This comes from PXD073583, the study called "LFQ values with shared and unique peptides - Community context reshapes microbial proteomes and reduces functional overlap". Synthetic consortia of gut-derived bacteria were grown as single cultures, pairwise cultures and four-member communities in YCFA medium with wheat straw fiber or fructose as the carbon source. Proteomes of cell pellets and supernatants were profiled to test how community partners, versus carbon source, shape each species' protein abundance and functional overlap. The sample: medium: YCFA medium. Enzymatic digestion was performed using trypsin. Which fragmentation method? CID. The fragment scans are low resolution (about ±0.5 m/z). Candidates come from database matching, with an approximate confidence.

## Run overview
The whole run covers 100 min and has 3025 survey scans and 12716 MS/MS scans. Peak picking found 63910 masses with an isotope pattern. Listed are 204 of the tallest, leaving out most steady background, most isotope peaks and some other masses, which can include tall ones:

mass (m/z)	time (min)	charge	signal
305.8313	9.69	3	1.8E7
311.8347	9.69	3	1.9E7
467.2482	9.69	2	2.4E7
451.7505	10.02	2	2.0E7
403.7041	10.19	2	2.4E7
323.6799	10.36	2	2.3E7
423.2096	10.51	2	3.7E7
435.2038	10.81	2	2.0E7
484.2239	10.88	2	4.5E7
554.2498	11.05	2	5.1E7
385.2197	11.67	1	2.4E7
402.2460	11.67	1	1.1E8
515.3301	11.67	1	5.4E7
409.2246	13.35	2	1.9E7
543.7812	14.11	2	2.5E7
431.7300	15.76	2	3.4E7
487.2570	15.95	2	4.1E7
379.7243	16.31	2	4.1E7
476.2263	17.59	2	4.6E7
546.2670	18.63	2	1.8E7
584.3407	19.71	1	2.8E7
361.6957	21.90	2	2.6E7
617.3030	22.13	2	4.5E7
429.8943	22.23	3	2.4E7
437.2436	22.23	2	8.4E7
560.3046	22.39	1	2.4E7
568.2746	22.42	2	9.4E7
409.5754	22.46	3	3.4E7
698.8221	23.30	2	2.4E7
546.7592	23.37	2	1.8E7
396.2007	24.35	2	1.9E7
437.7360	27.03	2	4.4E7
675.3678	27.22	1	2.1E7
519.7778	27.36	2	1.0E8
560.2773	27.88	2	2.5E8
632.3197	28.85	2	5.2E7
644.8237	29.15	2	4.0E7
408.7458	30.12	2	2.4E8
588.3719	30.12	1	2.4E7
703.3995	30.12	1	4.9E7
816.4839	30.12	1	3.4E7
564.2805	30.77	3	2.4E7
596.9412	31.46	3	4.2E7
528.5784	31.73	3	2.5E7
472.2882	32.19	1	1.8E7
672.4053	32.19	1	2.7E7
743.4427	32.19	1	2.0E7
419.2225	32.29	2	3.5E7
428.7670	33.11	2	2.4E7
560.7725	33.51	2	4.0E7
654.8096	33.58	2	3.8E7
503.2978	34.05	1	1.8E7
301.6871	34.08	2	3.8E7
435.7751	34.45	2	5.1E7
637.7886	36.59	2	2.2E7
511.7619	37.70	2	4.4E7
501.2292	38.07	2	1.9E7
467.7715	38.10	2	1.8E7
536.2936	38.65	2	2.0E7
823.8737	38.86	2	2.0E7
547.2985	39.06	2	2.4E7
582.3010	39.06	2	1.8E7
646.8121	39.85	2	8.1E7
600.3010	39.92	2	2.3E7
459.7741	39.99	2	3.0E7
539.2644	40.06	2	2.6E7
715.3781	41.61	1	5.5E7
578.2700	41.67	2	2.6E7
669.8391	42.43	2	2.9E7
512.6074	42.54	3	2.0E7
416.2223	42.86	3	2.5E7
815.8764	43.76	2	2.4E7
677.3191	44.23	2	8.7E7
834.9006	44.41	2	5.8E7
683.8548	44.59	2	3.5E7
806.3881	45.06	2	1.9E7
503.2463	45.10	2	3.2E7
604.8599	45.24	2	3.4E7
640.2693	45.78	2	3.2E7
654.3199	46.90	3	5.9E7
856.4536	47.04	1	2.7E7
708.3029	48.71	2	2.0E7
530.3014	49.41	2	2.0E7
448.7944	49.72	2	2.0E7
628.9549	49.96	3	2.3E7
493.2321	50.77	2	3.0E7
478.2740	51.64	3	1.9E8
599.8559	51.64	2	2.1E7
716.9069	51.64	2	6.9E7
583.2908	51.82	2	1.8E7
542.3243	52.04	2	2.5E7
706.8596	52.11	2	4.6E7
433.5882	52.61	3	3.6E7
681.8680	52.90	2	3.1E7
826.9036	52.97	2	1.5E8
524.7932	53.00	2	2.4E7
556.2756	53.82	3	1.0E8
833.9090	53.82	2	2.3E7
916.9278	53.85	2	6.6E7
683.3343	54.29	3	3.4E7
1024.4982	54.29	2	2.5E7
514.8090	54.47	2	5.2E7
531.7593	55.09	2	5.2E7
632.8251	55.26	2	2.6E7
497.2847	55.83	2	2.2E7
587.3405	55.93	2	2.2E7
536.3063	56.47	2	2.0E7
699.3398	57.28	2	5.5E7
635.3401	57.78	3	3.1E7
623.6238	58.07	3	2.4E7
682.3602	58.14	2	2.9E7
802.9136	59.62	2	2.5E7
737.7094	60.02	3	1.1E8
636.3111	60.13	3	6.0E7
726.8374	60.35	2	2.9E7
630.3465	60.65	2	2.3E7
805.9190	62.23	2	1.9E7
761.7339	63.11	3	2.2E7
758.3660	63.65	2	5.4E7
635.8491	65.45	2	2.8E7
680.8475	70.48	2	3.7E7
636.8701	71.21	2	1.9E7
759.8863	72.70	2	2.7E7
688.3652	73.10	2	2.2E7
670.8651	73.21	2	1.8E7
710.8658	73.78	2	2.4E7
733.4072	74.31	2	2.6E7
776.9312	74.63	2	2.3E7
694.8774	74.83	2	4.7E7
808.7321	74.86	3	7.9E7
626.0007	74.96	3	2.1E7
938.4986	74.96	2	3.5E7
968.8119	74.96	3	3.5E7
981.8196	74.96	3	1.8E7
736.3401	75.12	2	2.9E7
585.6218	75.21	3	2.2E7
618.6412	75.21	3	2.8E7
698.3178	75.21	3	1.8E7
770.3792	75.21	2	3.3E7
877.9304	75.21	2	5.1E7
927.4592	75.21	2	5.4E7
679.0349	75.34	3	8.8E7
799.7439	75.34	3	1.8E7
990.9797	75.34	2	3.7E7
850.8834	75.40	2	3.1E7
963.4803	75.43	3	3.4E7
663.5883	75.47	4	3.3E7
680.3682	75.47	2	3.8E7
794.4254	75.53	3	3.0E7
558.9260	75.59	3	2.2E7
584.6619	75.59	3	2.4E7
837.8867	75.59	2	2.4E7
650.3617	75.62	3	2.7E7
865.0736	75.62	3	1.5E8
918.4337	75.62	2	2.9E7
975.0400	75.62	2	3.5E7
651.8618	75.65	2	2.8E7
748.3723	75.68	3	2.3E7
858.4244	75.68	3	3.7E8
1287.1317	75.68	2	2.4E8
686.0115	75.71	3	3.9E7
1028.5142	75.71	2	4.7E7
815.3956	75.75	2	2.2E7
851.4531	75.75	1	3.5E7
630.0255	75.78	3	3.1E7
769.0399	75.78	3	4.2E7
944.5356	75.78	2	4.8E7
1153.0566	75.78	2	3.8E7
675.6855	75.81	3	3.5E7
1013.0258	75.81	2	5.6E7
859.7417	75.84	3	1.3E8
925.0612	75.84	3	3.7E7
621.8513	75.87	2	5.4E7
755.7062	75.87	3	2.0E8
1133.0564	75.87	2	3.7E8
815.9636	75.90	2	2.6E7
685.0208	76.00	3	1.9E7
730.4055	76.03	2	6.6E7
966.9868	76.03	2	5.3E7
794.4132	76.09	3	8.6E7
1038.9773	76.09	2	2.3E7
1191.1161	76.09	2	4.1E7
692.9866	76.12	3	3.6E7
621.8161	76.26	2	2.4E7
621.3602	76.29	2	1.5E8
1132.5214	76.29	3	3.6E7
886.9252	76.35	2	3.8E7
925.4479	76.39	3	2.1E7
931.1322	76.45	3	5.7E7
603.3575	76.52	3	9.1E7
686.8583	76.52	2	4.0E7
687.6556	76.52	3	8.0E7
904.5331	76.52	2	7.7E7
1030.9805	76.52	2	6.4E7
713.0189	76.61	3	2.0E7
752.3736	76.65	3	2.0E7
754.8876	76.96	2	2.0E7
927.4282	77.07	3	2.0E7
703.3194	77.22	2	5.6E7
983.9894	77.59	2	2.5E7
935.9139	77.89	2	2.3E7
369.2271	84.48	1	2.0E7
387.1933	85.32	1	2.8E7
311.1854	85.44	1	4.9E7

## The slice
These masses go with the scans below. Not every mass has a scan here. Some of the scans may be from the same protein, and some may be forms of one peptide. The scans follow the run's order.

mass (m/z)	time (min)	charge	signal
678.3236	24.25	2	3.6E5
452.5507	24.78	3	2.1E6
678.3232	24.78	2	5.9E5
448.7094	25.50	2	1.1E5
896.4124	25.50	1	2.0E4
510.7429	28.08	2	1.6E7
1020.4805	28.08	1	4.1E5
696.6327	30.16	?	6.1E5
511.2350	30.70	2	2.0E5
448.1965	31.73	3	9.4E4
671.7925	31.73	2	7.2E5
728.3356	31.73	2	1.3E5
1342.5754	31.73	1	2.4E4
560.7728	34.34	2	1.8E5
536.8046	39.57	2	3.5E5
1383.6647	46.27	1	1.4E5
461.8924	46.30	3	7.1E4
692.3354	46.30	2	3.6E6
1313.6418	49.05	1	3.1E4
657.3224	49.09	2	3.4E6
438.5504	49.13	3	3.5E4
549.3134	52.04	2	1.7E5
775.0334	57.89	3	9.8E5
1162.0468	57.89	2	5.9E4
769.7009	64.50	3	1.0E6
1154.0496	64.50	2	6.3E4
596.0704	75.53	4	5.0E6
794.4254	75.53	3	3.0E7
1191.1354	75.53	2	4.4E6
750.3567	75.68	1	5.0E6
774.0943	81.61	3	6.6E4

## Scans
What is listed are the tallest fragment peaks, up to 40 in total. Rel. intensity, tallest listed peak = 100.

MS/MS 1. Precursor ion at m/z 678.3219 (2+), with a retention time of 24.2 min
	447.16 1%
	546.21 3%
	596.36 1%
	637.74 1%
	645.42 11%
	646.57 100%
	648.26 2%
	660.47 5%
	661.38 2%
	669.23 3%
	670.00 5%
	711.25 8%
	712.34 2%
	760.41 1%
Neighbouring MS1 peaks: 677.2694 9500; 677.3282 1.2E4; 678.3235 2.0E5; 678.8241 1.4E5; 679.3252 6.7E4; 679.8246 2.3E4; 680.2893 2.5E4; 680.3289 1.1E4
Fragment matches:
| m/z | ion |
|---|---|
| 645.42 | y6 |
| 669.23 | p-H2O++ |
| 711.25 | b5 |
| 712.34 | b5 M+1 |
Proposed sequence: YRM[Oxidation]EDALNATR
Reliability: 60%
Close rivals: none in contention

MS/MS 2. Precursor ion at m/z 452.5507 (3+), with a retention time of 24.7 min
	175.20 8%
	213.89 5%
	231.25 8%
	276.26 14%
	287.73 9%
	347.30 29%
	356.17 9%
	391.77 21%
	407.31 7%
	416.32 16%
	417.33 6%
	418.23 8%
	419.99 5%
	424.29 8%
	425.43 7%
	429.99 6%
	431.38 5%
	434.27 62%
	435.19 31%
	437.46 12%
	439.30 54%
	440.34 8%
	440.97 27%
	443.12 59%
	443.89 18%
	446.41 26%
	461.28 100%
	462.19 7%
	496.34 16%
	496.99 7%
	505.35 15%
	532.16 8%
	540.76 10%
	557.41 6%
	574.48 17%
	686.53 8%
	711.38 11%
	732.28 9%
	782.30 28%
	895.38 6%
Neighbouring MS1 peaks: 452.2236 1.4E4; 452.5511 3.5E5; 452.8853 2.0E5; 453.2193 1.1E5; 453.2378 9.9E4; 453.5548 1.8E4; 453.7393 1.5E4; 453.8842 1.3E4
Fragment matches:
| m/z | ion |
|---|---|
| 175.20 | y1 |
| 231.25 | y4++ |
| 276.26 | y2 |
| 287.73 | y5++ |
| 347.30 | y3 |
| 356.17 | b5++ |
| 391.77 | b6++ |
| 439.30 | a3 |
| 461.28 | y4 |
| 462.19 | y4 M+1 |
| 496.34 | b8-H2O++ |
| 505.35 | b8++ |
| 540.76 | b9++ |
| 557.41 | y5-NH3 |
| 574.48 | y5 |
| 711.38 | b5 |
| 782.30 | b6 |
| 895.38 | b7 |
Proposed sequence: YRM[Oxidation]EDALNATR
Reliability: 99%
Close rivals: none in contention

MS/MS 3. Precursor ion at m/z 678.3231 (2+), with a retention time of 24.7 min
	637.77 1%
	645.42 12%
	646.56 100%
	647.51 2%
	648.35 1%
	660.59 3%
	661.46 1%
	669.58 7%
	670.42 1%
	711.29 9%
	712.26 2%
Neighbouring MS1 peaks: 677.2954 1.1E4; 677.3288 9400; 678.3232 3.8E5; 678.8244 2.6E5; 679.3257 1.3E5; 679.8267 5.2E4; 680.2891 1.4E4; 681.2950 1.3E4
Fragment matches:
| m/z | ion |
|---|---|
| 645.42 | y6 |
| 711.29 | b5 |
| 712.26 | b5 M+1 |
Proposed sequence: YRM[Oxidation]EDALNATR
Reliability: 60%
Close rivals: none in contention

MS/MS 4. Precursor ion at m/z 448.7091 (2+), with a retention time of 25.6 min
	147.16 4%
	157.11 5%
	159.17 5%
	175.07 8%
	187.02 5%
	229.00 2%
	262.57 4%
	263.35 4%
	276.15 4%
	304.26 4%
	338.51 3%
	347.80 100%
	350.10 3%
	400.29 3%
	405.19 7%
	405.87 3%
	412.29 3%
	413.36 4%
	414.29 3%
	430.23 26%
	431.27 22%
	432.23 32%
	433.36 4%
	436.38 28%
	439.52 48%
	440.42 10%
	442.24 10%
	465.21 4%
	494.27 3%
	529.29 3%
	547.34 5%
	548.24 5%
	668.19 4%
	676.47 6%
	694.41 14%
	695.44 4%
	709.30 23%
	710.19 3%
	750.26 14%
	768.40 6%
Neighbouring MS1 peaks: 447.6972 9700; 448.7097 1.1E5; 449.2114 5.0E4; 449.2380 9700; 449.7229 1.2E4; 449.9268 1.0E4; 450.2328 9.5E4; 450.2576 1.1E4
Fragment matches:
| m/z | ion |
|---|---|
| 147.16 | y1 |
| 175.07 | a2 |
| 276.15 | y2 |
| 347.80 | y5++ |
| 350.10 | b3 |
| 405.19 | y6++ |
| 432.23 | y3 |
| 433.36 | y3 M+1 |
| 439.52 | p-H2O++ |
| 465.21 | b4 |
| 529.29 | y4-H2O |
| 547.34 | y4 |
| 676.47 | y5-H2O |
| 694.41 | y5 |
| 695.44 | y5 M+1 |
| 750.26 | b6 |
Proposed sequence: SDFDREK
Reliability: 99%
Close rivals: none in contention

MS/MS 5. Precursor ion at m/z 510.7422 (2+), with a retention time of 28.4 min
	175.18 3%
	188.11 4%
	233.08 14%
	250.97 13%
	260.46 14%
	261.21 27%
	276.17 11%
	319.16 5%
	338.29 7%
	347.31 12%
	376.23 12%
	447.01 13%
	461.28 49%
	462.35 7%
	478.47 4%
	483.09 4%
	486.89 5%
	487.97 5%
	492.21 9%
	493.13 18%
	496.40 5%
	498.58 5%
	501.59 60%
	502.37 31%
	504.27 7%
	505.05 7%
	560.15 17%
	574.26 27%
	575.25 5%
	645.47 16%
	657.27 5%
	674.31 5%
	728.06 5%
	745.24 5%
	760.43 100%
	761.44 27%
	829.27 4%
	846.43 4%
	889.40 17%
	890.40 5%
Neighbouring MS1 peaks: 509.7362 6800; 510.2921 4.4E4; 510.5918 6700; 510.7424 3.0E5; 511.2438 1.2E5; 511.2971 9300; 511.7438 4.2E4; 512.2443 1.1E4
Against scan 2, this peptide measures about 335.16 Da lighter. Recurring here: scan 2's y1, y2, y3, y4 and y5. Moved by the same mass: scan 2's b5 to 376.23 (b3 here), b6 to 447.01 (b4 here), b7 to 560.15 (b5 here).
Fragment matches:
| m/z | ion |
|---|---|
| 175.18 | y1 |
| 233.08 | a2 |
| 261.21 | b2 |
| 276.17 | y2 |
| 347.31 | y3 |
| 376.23 | b3 |
| 447.01 | b4 |
| 461.28 | y4 |
| 462.35 | y4 M+1 |
| 501.59 | p-H2O++ |
| 560.15 | b5 |
| 574.26 | y5 |
| 575.25 | y5 M+1 |
| 645.47 | y6 |
| 657.27 | b6-NH3 |
| 674.31 | b6 |
| 745.24 | b7 |
| 760.43 | y7 |
| 761.44 | y7 M+1 |
| 829.27 | b8-NH3 |
| 846.43 | b8 |
| 889.40 | y8 |
| 890.40 | y8 M+1 |
Proposed sequence: MEDALNATR
Reliability: 99%
Close rivals: none in contention

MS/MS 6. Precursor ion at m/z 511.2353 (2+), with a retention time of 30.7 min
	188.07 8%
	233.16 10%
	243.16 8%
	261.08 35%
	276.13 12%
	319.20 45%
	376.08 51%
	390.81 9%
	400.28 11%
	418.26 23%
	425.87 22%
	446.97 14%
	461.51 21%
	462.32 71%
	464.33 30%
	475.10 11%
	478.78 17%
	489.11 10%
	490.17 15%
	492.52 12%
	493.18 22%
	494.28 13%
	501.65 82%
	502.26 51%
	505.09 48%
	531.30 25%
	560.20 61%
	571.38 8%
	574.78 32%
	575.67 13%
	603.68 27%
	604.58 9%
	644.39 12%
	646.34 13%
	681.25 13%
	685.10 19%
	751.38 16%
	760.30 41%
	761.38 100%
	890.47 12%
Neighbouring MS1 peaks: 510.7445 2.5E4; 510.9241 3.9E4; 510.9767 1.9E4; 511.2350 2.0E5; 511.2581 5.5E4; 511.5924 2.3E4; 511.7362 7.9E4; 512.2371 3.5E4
Relative to scan 5, the neutral mass is about 0.99 Da heavier. Recurring here: scan 5's b2, b3, b5 and y2.
Fragment matches:
| m/z | ion |
|---|---|
| 233.16 | a2 |
| 243.16 | b2-H2O |
| 261.08 | b2 |
| 276.13 | y2 |
| 376.08 | b3 |
| 462.32 | y4 |
| 502.26 | p-H2O++ |
| 560.20 | b5 |
| 646.34 | y6 |
| 761.38 | y7 |
| 890.47 | y8 |
Proposed sequence: MEDALN[Deamidated]ATR
Reliability: 95%
Close rivals: none in contention

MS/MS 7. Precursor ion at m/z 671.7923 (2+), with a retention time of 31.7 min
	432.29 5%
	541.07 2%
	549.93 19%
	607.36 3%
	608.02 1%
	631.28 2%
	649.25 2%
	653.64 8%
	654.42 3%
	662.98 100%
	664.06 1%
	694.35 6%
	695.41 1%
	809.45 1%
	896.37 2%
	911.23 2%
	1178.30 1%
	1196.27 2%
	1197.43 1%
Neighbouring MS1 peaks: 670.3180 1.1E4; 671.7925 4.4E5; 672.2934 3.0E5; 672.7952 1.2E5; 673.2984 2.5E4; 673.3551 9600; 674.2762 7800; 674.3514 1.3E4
Fragment matches:
| m/z | ion |
|---|---|
| 432.29 | y3 |
| 549.93 | y9++ |
| 607.36 | y10++ |
| 649.25 | b6 |
| 662.98 | p-H2O++ |
| 694.35 | y5 |
| 695.41 | y5 M+1 |
| 896.37 | y7 |
Proposed sequence: EDTTSDFDREK
Reliability: 99%
Close rivals: none in contention

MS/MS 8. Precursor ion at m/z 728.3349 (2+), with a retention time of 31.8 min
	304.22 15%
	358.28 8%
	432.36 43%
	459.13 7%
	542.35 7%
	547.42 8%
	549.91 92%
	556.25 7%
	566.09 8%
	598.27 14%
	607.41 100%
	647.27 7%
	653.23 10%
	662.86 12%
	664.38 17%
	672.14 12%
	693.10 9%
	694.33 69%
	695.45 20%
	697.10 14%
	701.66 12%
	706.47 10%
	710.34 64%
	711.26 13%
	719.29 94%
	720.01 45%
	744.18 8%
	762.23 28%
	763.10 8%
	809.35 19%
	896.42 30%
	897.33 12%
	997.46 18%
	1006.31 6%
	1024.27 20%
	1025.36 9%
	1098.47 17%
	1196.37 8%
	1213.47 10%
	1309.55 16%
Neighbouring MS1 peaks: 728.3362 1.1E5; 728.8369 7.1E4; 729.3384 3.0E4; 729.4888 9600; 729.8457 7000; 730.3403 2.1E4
Compared with scan 7, this peptide measures about 113.09 Da heavier. The two peak together, so the shorter may have broken off the longer in the ion source. Recurring here: that scan's y3, y5, y7, y9++ and y10++. Moved by the same mass: that scan's b6 to 762.23 (b7 here).
Fragment matches:
| m/z | ion |
|---|---|
| 358.28 | b3 |
| 432.36 | y3 |
| 459.13 | b4 |
| 542.35 | b5-H2O |
| 547.42 | y4 |
| 549.91 | y9++ |
| 598.27 | y10-H2O++ |
| 607.41 | y10++ |
| 647.27 | b6 |
| 662.86 | y11-H2O++ |
| 694.33 | y5 |
| 695.45 | y5 M+1 |
| 719.29 | p-H2O++ |
| 762.23 | b7 |
| 763.10 | b7 M+1 |
| 809.35 | y6 |
| 896.42 | y7 |
| 897.33 | y7 M+1 |
| 997.46 | y8 |
| 1006.31 | b9-H2O |
| 1024.27 | b9 |
| 1025.36 | b9 M+1 |
| 1098.47 | y9 |
| 1196.37 | y10-NH3 |
| 1213.47 | y10 |
| 1309.55 | b11 |
Proposed sequence: IEDTTSDFDREK
Reliability: 99%
Close rivals: none in contention

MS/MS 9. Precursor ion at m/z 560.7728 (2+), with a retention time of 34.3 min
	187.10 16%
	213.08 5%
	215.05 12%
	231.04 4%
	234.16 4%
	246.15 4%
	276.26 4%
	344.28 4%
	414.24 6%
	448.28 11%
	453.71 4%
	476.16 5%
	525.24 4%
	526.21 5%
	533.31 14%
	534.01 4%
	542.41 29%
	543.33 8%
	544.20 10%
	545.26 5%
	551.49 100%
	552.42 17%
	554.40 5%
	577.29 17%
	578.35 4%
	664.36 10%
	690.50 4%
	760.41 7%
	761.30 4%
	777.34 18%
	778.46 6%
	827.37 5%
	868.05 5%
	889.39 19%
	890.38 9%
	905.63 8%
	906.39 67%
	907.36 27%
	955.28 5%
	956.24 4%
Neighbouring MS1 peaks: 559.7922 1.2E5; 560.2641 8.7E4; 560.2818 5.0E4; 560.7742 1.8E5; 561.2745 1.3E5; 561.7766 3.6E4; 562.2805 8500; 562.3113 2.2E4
Fragment matches:
| m/z | ion |
|---|---|
| 187.10 | a2 |
| 215.05 | b2 |
| 276.26 | y2 |
| 344.28 | b3 |
| 448.28 | y4 |
| 453.71 | y8++ |
| 526.21 | b5-H2O |
| 544.20 | b5 |
| 551.49 | p-H2O++ |
| 577.29 | y5 |
| 578.35 | y5 M+1 |
| 690.50 | y6 |
| 760.41 | y7-NH3 |
| 777.34 | y7 |
| 778.46 | y7 M+1 |
| 827.37 | b8-H2O |
| 889.39 | y8-NH3 |
| 890.38 | y8-NH3 M+1 |
| 906.39 | y8 |
| 907.36 | y8 M+1 |
Proposed sequence: TLESLEGDEK
Reliability: 99%
Close rivals: none in contention

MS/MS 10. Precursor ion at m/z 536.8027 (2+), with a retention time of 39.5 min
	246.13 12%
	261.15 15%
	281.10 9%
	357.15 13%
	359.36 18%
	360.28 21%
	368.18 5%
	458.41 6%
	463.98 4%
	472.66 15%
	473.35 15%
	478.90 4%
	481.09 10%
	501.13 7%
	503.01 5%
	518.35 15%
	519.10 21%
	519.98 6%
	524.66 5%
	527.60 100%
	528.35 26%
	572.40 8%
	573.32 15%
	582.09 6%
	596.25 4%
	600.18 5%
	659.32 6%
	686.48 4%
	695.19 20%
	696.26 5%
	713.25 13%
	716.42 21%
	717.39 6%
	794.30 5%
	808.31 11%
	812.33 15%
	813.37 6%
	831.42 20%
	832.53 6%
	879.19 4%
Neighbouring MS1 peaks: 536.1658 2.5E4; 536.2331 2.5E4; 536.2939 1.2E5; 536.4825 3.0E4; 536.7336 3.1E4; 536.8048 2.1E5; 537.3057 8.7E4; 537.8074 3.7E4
Fragment matches:
| m/z | ion |
|---|---|
| 261.15 | y2 |
| 357.15 | b4 |
| 360.28 | y3 |
| 472.66 | y9++ |
| 473.35 | y4 |
| 501.13 | b6 |
| 527.60 | p-H2O++ |
| 572.40 | y5 |
| 600.18 | b7 |
| 659.32 | y6 |
| 713.25 | b8 |
| 716.42 | y7 |
| 717.39 | y7 M+1 |
| 794.30 | b9-H2O |
| 812.33 | b9 |
| 831.42 | y8 |
| 832.53 | y8 M+1 |
Proposed sequence: AGLDGSVIVNK
Reliability: 99%
Close rivals: none in contention

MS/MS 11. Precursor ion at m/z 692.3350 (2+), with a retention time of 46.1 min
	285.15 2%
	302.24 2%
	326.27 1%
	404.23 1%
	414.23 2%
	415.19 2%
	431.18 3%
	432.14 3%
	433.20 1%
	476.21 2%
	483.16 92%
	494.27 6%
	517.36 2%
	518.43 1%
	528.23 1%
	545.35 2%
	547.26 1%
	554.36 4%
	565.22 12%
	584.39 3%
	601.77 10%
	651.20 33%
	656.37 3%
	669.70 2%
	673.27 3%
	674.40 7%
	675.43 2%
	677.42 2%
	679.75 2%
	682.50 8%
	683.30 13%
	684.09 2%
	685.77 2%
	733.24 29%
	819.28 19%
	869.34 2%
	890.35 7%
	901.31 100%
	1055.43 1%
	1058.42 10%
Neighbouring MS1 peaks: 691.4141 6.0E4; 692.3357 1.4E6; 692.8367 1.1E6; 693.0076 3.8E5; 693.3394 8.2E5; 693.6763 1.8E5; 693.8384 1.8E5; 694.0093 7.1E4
Fragment matches:
| m/z | ion |
|---|---|
| 476.21 | b5-H2O |
| 483.16 | y4 |
| 494.27 | b5 |
| 547.26 | b6-H2O |
| 565.22 | b6 |
| 651.20 | y6 |
| 683.30 | p-H2O++ |
| 733.24 | b8 |
| 819.28 | y8 |
| 890.35 | y9 |
| 901.31 | b10 |
| 1058.42 | y11 |
Proposed sequence: EPVPAAPAPAPGM[Oxidation]Y
Reliability: 99%
Close rivals: none in contention

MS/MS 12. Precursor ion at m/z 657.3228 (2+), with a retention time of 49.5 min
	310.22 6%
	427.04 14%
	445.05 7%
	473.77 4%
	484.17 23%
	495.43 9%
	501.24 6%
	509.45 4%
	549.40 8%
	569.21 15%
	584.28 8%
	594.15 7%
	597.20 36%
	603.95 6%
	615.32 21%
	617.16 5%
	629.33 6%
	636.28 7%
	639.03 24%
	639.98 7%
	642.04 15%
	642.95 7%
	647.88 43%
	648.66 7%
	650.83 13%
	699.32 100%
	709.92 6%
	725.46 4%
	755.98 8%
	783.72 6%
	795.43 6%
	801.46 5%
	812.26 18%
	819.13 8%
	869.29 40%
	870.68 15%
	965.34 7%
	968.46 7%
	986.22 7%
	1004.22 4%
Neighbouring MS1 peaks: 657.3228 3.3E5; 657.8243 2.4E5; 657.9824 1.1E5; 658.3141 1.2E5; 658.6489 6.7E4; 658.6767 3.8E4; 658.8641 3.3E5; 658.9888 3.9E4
Fragment matches:
| m/z | ion |
|---|---|
| 310.22 | y2 |
| 427.04 | b4-H2O |
| 445.05 | b4 |
| 484.17 | b5-H2O |
| 549.40 | y10++ |
| 597.20 | b6-H2O |
| 615.32 | b6 |
| 642.04 | y5 |
| 642.95 | y5 M+1 |
| 647.88 | p-H2O++ |
| 699.32 | y6 |
| 812.26 | y7 |
| 819.13 | b8 |
| 869.29 | y8 |
| 968.46 | y9 |
| 986.22 | b10-H2O |
| 1004.22 | b10 |
Proposed sequence: ESEVGIGFNAYK
Reliability: 99%
Close rivals: none in contention

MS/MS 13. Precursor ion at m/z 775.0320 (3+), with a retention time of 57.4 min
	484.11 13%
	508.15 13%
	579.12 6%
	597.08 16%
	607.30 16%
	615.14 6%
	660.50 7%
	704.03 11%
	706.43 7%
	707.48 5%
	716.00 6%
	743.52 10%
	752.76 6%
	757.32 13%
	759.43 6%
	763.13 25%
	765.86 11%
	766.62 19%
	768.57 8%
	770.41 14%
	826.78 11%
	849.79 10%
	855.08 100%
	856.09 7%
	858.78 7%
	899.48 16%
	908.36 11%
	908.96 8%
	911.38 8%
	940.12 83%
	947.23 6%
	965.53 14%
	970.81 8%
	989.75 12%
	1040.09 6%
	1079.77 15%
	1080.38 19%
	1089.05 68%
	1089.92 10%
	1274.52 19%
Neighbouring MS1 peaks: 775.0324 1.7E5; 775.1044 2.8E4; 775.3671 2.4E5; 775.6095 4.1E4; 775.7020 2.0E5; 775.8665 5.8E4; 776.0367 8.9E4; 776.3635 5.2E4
Fragment matches:
| m/z | ion |
|---|---|
| 484.11 | b5-H2O |
| 508.15 | y4 |
| 579.12 | y9++ |
| 607.30 | y5 |
| 615.14 | b6 |
| 660.50 | y10++ |
| 704.03 | b13-H2O++ |
| 752.76 | y12++ |
| 768.57 | b14-H2O++ |
| 770.41 | y6 |
| 826.78 | y13++ |
| 849.79 | b15-H2O++ |
| 855.08 | y14++ |
| 858.78 | b15++ |
| 899.48 | y7 |
| 908.36 | b16++ |
| 911.38 | y15++ |
| 940.12 | y16++ |
| 989.75 | y17++ |
| 1089.05 | b19++ |
Proposed sequence: ESEVGIGFNAYKEEYVDM[Oxidation]VK
Reliability: 99%
Close rivals: none in contention

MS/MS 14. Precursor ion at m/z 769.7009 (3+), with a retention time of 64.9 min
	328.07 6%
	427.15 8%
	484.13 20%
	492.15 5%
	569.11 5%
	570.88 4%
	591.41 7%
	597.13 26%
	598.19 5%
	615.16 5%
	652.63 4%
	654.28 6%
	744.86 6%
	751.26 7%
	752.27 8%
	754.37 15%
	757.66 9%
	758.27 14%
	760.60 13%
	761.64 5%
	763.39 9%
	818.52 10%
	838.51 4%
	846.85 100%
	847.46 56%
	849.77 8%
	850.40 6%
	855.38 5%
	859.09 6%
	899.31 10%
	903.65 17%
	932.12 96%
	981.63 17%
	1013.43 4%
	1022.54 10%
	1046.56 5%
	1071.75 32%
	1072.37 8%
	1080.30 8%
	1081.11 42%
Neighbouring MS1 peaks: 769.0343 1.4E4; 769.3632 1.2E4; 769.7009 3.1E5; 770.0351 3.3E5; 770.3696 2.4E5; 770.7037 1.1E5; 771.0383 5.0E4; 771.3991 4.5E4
Against scan 13, the neutral mass is about 15.99 Da lighter. Shared peaks include scan 13's b6 and b15++. Shifted by that mass, divided by the ion's charge: scan 13's b19++ to 1081.11, y4 to 492.15, y5 to 591.41, y6 to 754.37, y9++ to 570.88.
Fragment matches:
| m/z | ion |
|---|---|
| 328.07 | b3-H2O |
| 427.15 | b4-H2O |
| 484.13 | b5-H2O |
| 492.15 | y4 |
| 570.88 | y9++ |
| 591.41 | y5 |
| 615.16 | b6 |
| 652.63 | y10++ |
| 654.28 | b7-H2O |
| 744.86 | y12++ |
| 754.37 | y6 |
| 818.52 | y13++ |
| 846.85 | y14++ |
| 859.09 | b15++ |
| 899.31 | b16-H2O++ |
| 903.65 | y15++ |
| 932.12 | y16++ |
| 981.63 | y17++ |
| 1022.54 | b18-H2O++ |
| 1081.11 | b19++ |
Proposed sequence: ESEVGIGFNAYKEEYVDMVK
Reliability: 99%
Close rivals: none in contention

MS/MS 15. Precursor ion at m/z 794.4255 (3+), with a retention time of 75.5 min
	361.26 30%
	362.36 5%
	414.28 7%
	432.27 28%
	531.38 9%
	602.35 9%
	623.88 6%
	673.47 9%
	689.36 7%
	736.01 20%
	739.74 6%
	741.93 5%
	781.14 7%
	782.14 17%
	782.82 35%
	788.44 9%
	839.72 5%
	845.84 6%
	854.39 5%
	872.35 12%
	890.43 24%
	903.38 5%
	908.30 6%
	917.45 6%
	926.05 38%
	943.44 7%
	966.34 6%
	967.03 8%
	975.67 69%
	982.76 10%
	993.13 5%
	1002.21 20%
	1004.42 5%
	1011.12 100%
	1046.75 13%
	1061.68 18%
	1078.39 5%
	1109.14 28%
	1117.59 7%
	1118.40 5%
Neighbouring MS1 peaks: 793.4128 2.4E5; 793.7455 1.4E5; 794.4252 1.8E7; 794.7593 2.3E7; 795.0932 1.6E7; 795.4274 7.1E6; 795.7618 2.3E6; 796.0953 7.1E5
Fragment matches:
| m/z | ion |
|---|---|
| 361.26 | y3 |
| 362.36 | y3 M+1 |
| 414.28 | y4-H2O |
| 432.27 | y4 |
| 531.38 | y5 |
| 602.35 | y6 |
| 673.47 | y7 |
| 689.36 | b14++ |
| 788.44 | p-H2O+++ |
| 854.39 | b9-H2O |
| 872.35 | b9 |
| 903.38 | y9 |
| 926.05 | b19++ |
| 943.44 | b10 |
| 975.67 | b20++ |
| 982.76 | y20-H2O++ |
| 1002.21 | b21-H2O++ |
| 1004.42 | y10 |
| 1011.12 | b21++ |
| 1046.75 | y21-H2O++ |
| 1061.68 | b22++ |
| 1109.14 | b23-H2O++ |
Proposed sequence: SALQNATSVASSFLTTEAAVATIK
Reliability: 90%
Close rivals: none in contention

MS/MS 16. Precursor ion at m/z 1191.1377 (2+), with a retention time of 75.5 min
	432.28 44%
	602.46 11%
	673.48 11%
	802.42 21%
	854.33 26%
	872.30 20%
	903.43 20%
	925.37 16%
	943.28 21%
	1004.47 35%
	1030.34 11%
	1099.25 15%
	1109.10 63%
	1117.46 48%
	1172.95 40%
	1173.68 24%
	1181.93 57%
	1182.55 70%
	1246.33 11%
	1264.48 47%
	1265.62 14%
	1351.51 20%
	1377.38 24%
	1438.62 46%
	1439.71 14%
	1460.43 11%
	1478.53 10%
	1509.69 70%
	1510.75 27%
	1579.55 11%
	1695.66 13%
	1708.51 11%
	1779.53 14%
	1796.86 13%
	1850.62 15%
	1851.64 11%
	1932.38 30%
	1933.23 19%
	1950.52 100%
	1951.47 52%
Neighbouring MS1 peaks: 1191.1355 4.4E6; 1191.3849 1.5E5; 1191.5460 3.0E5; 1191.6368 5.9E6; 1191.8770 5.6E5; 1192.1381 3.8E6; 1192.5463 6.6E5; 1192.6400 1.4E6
The same neutral mass as scan 15, at another charge and at about the same time. Recurring here: scan 15's b9, b10, y4, y6, y7, y9 and y10.
Fragment matches:
| m/z | ion |
|---|---|
| 432.28 | y4 |
| 602.46 | y6 |
| 673.48 | y7 |
| 802.42 | y8 |
| 854.33 | b9-H2O |
| 872.30 | b9 |
| 903.43 | y9 |
| 925.37 | b10-H2O |
| 943.28 | b10 |
| 1004.47 | y10 |
| 1030.34 | b11 |
| 1099.25 | b12-H2O |
| 1117.46 | y11 or b12 |
| 1181.93 | p-H2O++ |
| 1246.33 | b13-H2O |
| 1264.48 | y12 or b13 |
| 1351.51 | y13 |
| 1377.38 | b14 |
| 1438.62 | y14 |
| 1439.71 | y14 M+1 |
| 1460.43 | b15-H2O |
| 1478.53 | b15 |
| 1509.69 | y15 |
| 1510.75 | y15 M+1 |
| 1579.55 | b16 |
| 1695.66 | y17 |
| 1708.51 | b17 |
| 1779.53 | b18 |
| 1796.86 | y18 |
| 1850.62 | b19 |
| 1851.64 | b19 M+1 |
Proposed sequence: SALQNATSVASSFLTTEAAVATIK
Reliability: 99%
Close rivals: none in contention

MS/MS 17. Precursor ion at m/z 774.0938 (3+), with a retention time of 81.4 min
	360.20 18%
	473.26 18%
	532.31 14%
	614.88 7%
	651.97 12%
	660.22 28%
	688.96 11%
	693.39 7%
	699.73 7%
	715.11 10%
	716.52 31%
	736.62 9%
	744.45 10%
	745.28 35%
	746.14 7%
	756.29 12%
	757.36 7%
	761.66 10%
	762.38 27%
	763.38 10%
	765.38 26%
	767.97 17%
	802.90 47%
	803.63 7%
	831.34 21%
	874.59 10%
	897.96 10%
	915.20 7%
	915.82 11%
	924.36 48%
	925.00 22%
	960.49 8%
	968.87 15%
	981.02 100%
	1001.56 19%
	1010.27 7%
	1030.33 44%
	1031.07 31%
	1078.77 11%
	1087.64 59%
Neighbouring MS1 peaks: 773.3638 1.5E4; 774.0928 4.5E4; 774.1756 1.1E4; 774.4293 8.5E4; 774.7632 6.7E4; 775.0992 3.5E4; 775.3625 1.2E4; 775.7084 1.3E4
Against scan 10, the neutral mass is about 1247.67 Da heavier. Recurring here: that scan's y3, y4 and y7.
Fragment matches:
| m/z | ion |
|---|---|
| 360.20 | y3 |
| 473.26 | y4 |
| 532.31 | b10++ |
| 660.22 | b13++ |
| 688.96 | b14++ |
| 716.52 | y7 |
| 736.62 | b15-H2O++ |
| 745.28 | b15++ |
| 802.90 | b16++ |
| 831.34 | y8 or b17++ |
| 924.36 | b19++ |
| 968.87 | y19++ |
| 981.02 | b20++ |
| 1001.56 | y10 |
| 1030.33 | b21++ |
| 1078.77 | b22-H2O++ |
| 1087.64 | b22++ |
Proposed sequence: ALEAPLFHIAANAGLDGSVIVNK
Reliability: 99%
Close rivals: none in contention

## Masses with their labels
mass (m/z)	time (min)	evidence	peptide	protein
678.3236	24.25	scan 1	YRM[Oxidation]EDALNATR (uncertain)	groEL, if the peptide is right
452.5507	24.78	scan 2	YRM[Oxidation]EDALNATR	groEL
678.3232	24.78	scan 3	YRM[Oxidation]EDALNATR (uncertain)	groEL, if the peptide is right
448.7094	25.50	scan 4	SDFDREK	groEL
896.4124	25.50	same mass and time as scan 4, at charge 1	SDFDREK	groEL
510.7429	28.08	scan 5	MEDALNATR	groEL
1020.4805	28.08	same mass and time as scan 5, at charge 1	MEDALNATR	groEL
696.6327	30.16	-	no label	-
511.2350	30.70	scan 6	MEDALN[Deamidated]ATR	groEL
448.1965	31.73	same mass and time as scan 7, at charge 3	EDTTSDFDREK	groEL
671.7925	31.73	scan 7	EDTTSDFDREK	groEL
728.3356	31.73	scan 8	IEDTTSDFDREK	groEL
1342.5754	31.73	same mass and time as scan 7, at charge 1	EDTTSDFDREK	groEL
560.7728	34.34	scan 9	TLESLEGDEK	groEL
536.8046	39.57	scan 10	AGLDGSVIVNK	groEL
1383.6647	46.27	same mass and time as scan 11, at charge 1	EPVPAAPAPAPGM[Oxidation]Y	groEL
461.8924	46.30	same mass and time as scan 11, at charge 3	EPVPAAPAPAPGM[Oxidation]Y	groEL
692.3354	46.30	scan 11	EPVPAAPAPAPGM[Oxidation]Y	groEL
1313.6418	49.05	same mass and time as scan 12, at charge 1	ESEVGIGFNAYK	groEL
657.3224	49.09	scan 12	ESEVGIGFNAYK	groEL
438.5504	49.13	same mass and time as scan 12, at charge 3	ESEVGIGFNAYK	groEL
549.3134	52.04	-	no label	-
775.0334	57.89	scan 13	ESEVGIGFNAYKEEYVDM[Oxidation]VK	groEL
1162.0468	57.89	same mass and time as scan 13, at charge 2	ESEVGIGFNAYKEEYVDM[Oxidation]VK	groEL
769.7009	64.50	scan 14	ESEVGIGFNAYKEEYVDMVK	groEL
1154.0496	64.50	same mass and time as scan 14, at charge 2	ESEVGIGFNAYKEEYVDMVK	groEL
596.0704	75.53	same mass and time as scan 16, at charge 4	SALQNATSVASSFLTTEAAVATIK	groEL
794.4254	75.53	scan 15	SALQNATSVASSFLTTEAAVATIK	groEL
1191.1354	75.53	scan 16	SALQNATSVASSFLTTEAAVATIK	groEL
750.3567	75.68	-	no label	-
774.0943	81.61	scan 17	ALEAPLFHIAANAGLDGSVIVNK	groEL

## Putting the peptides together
- Scans 2, 4, 5, 6, 7, 8, 9, 10, 11, 12, 13, 14, 15, 16 and 17: 12 peptides of Chaperonin GroEL (groEL, A0A1M5YVS5, Butyrivibrio fibrisolvens). These scans cover residues 351-362, 392-402, 427-436, 445-467, 470-489 and 501-538 of its 538 residues. Scans 1 and 3 may belong here too.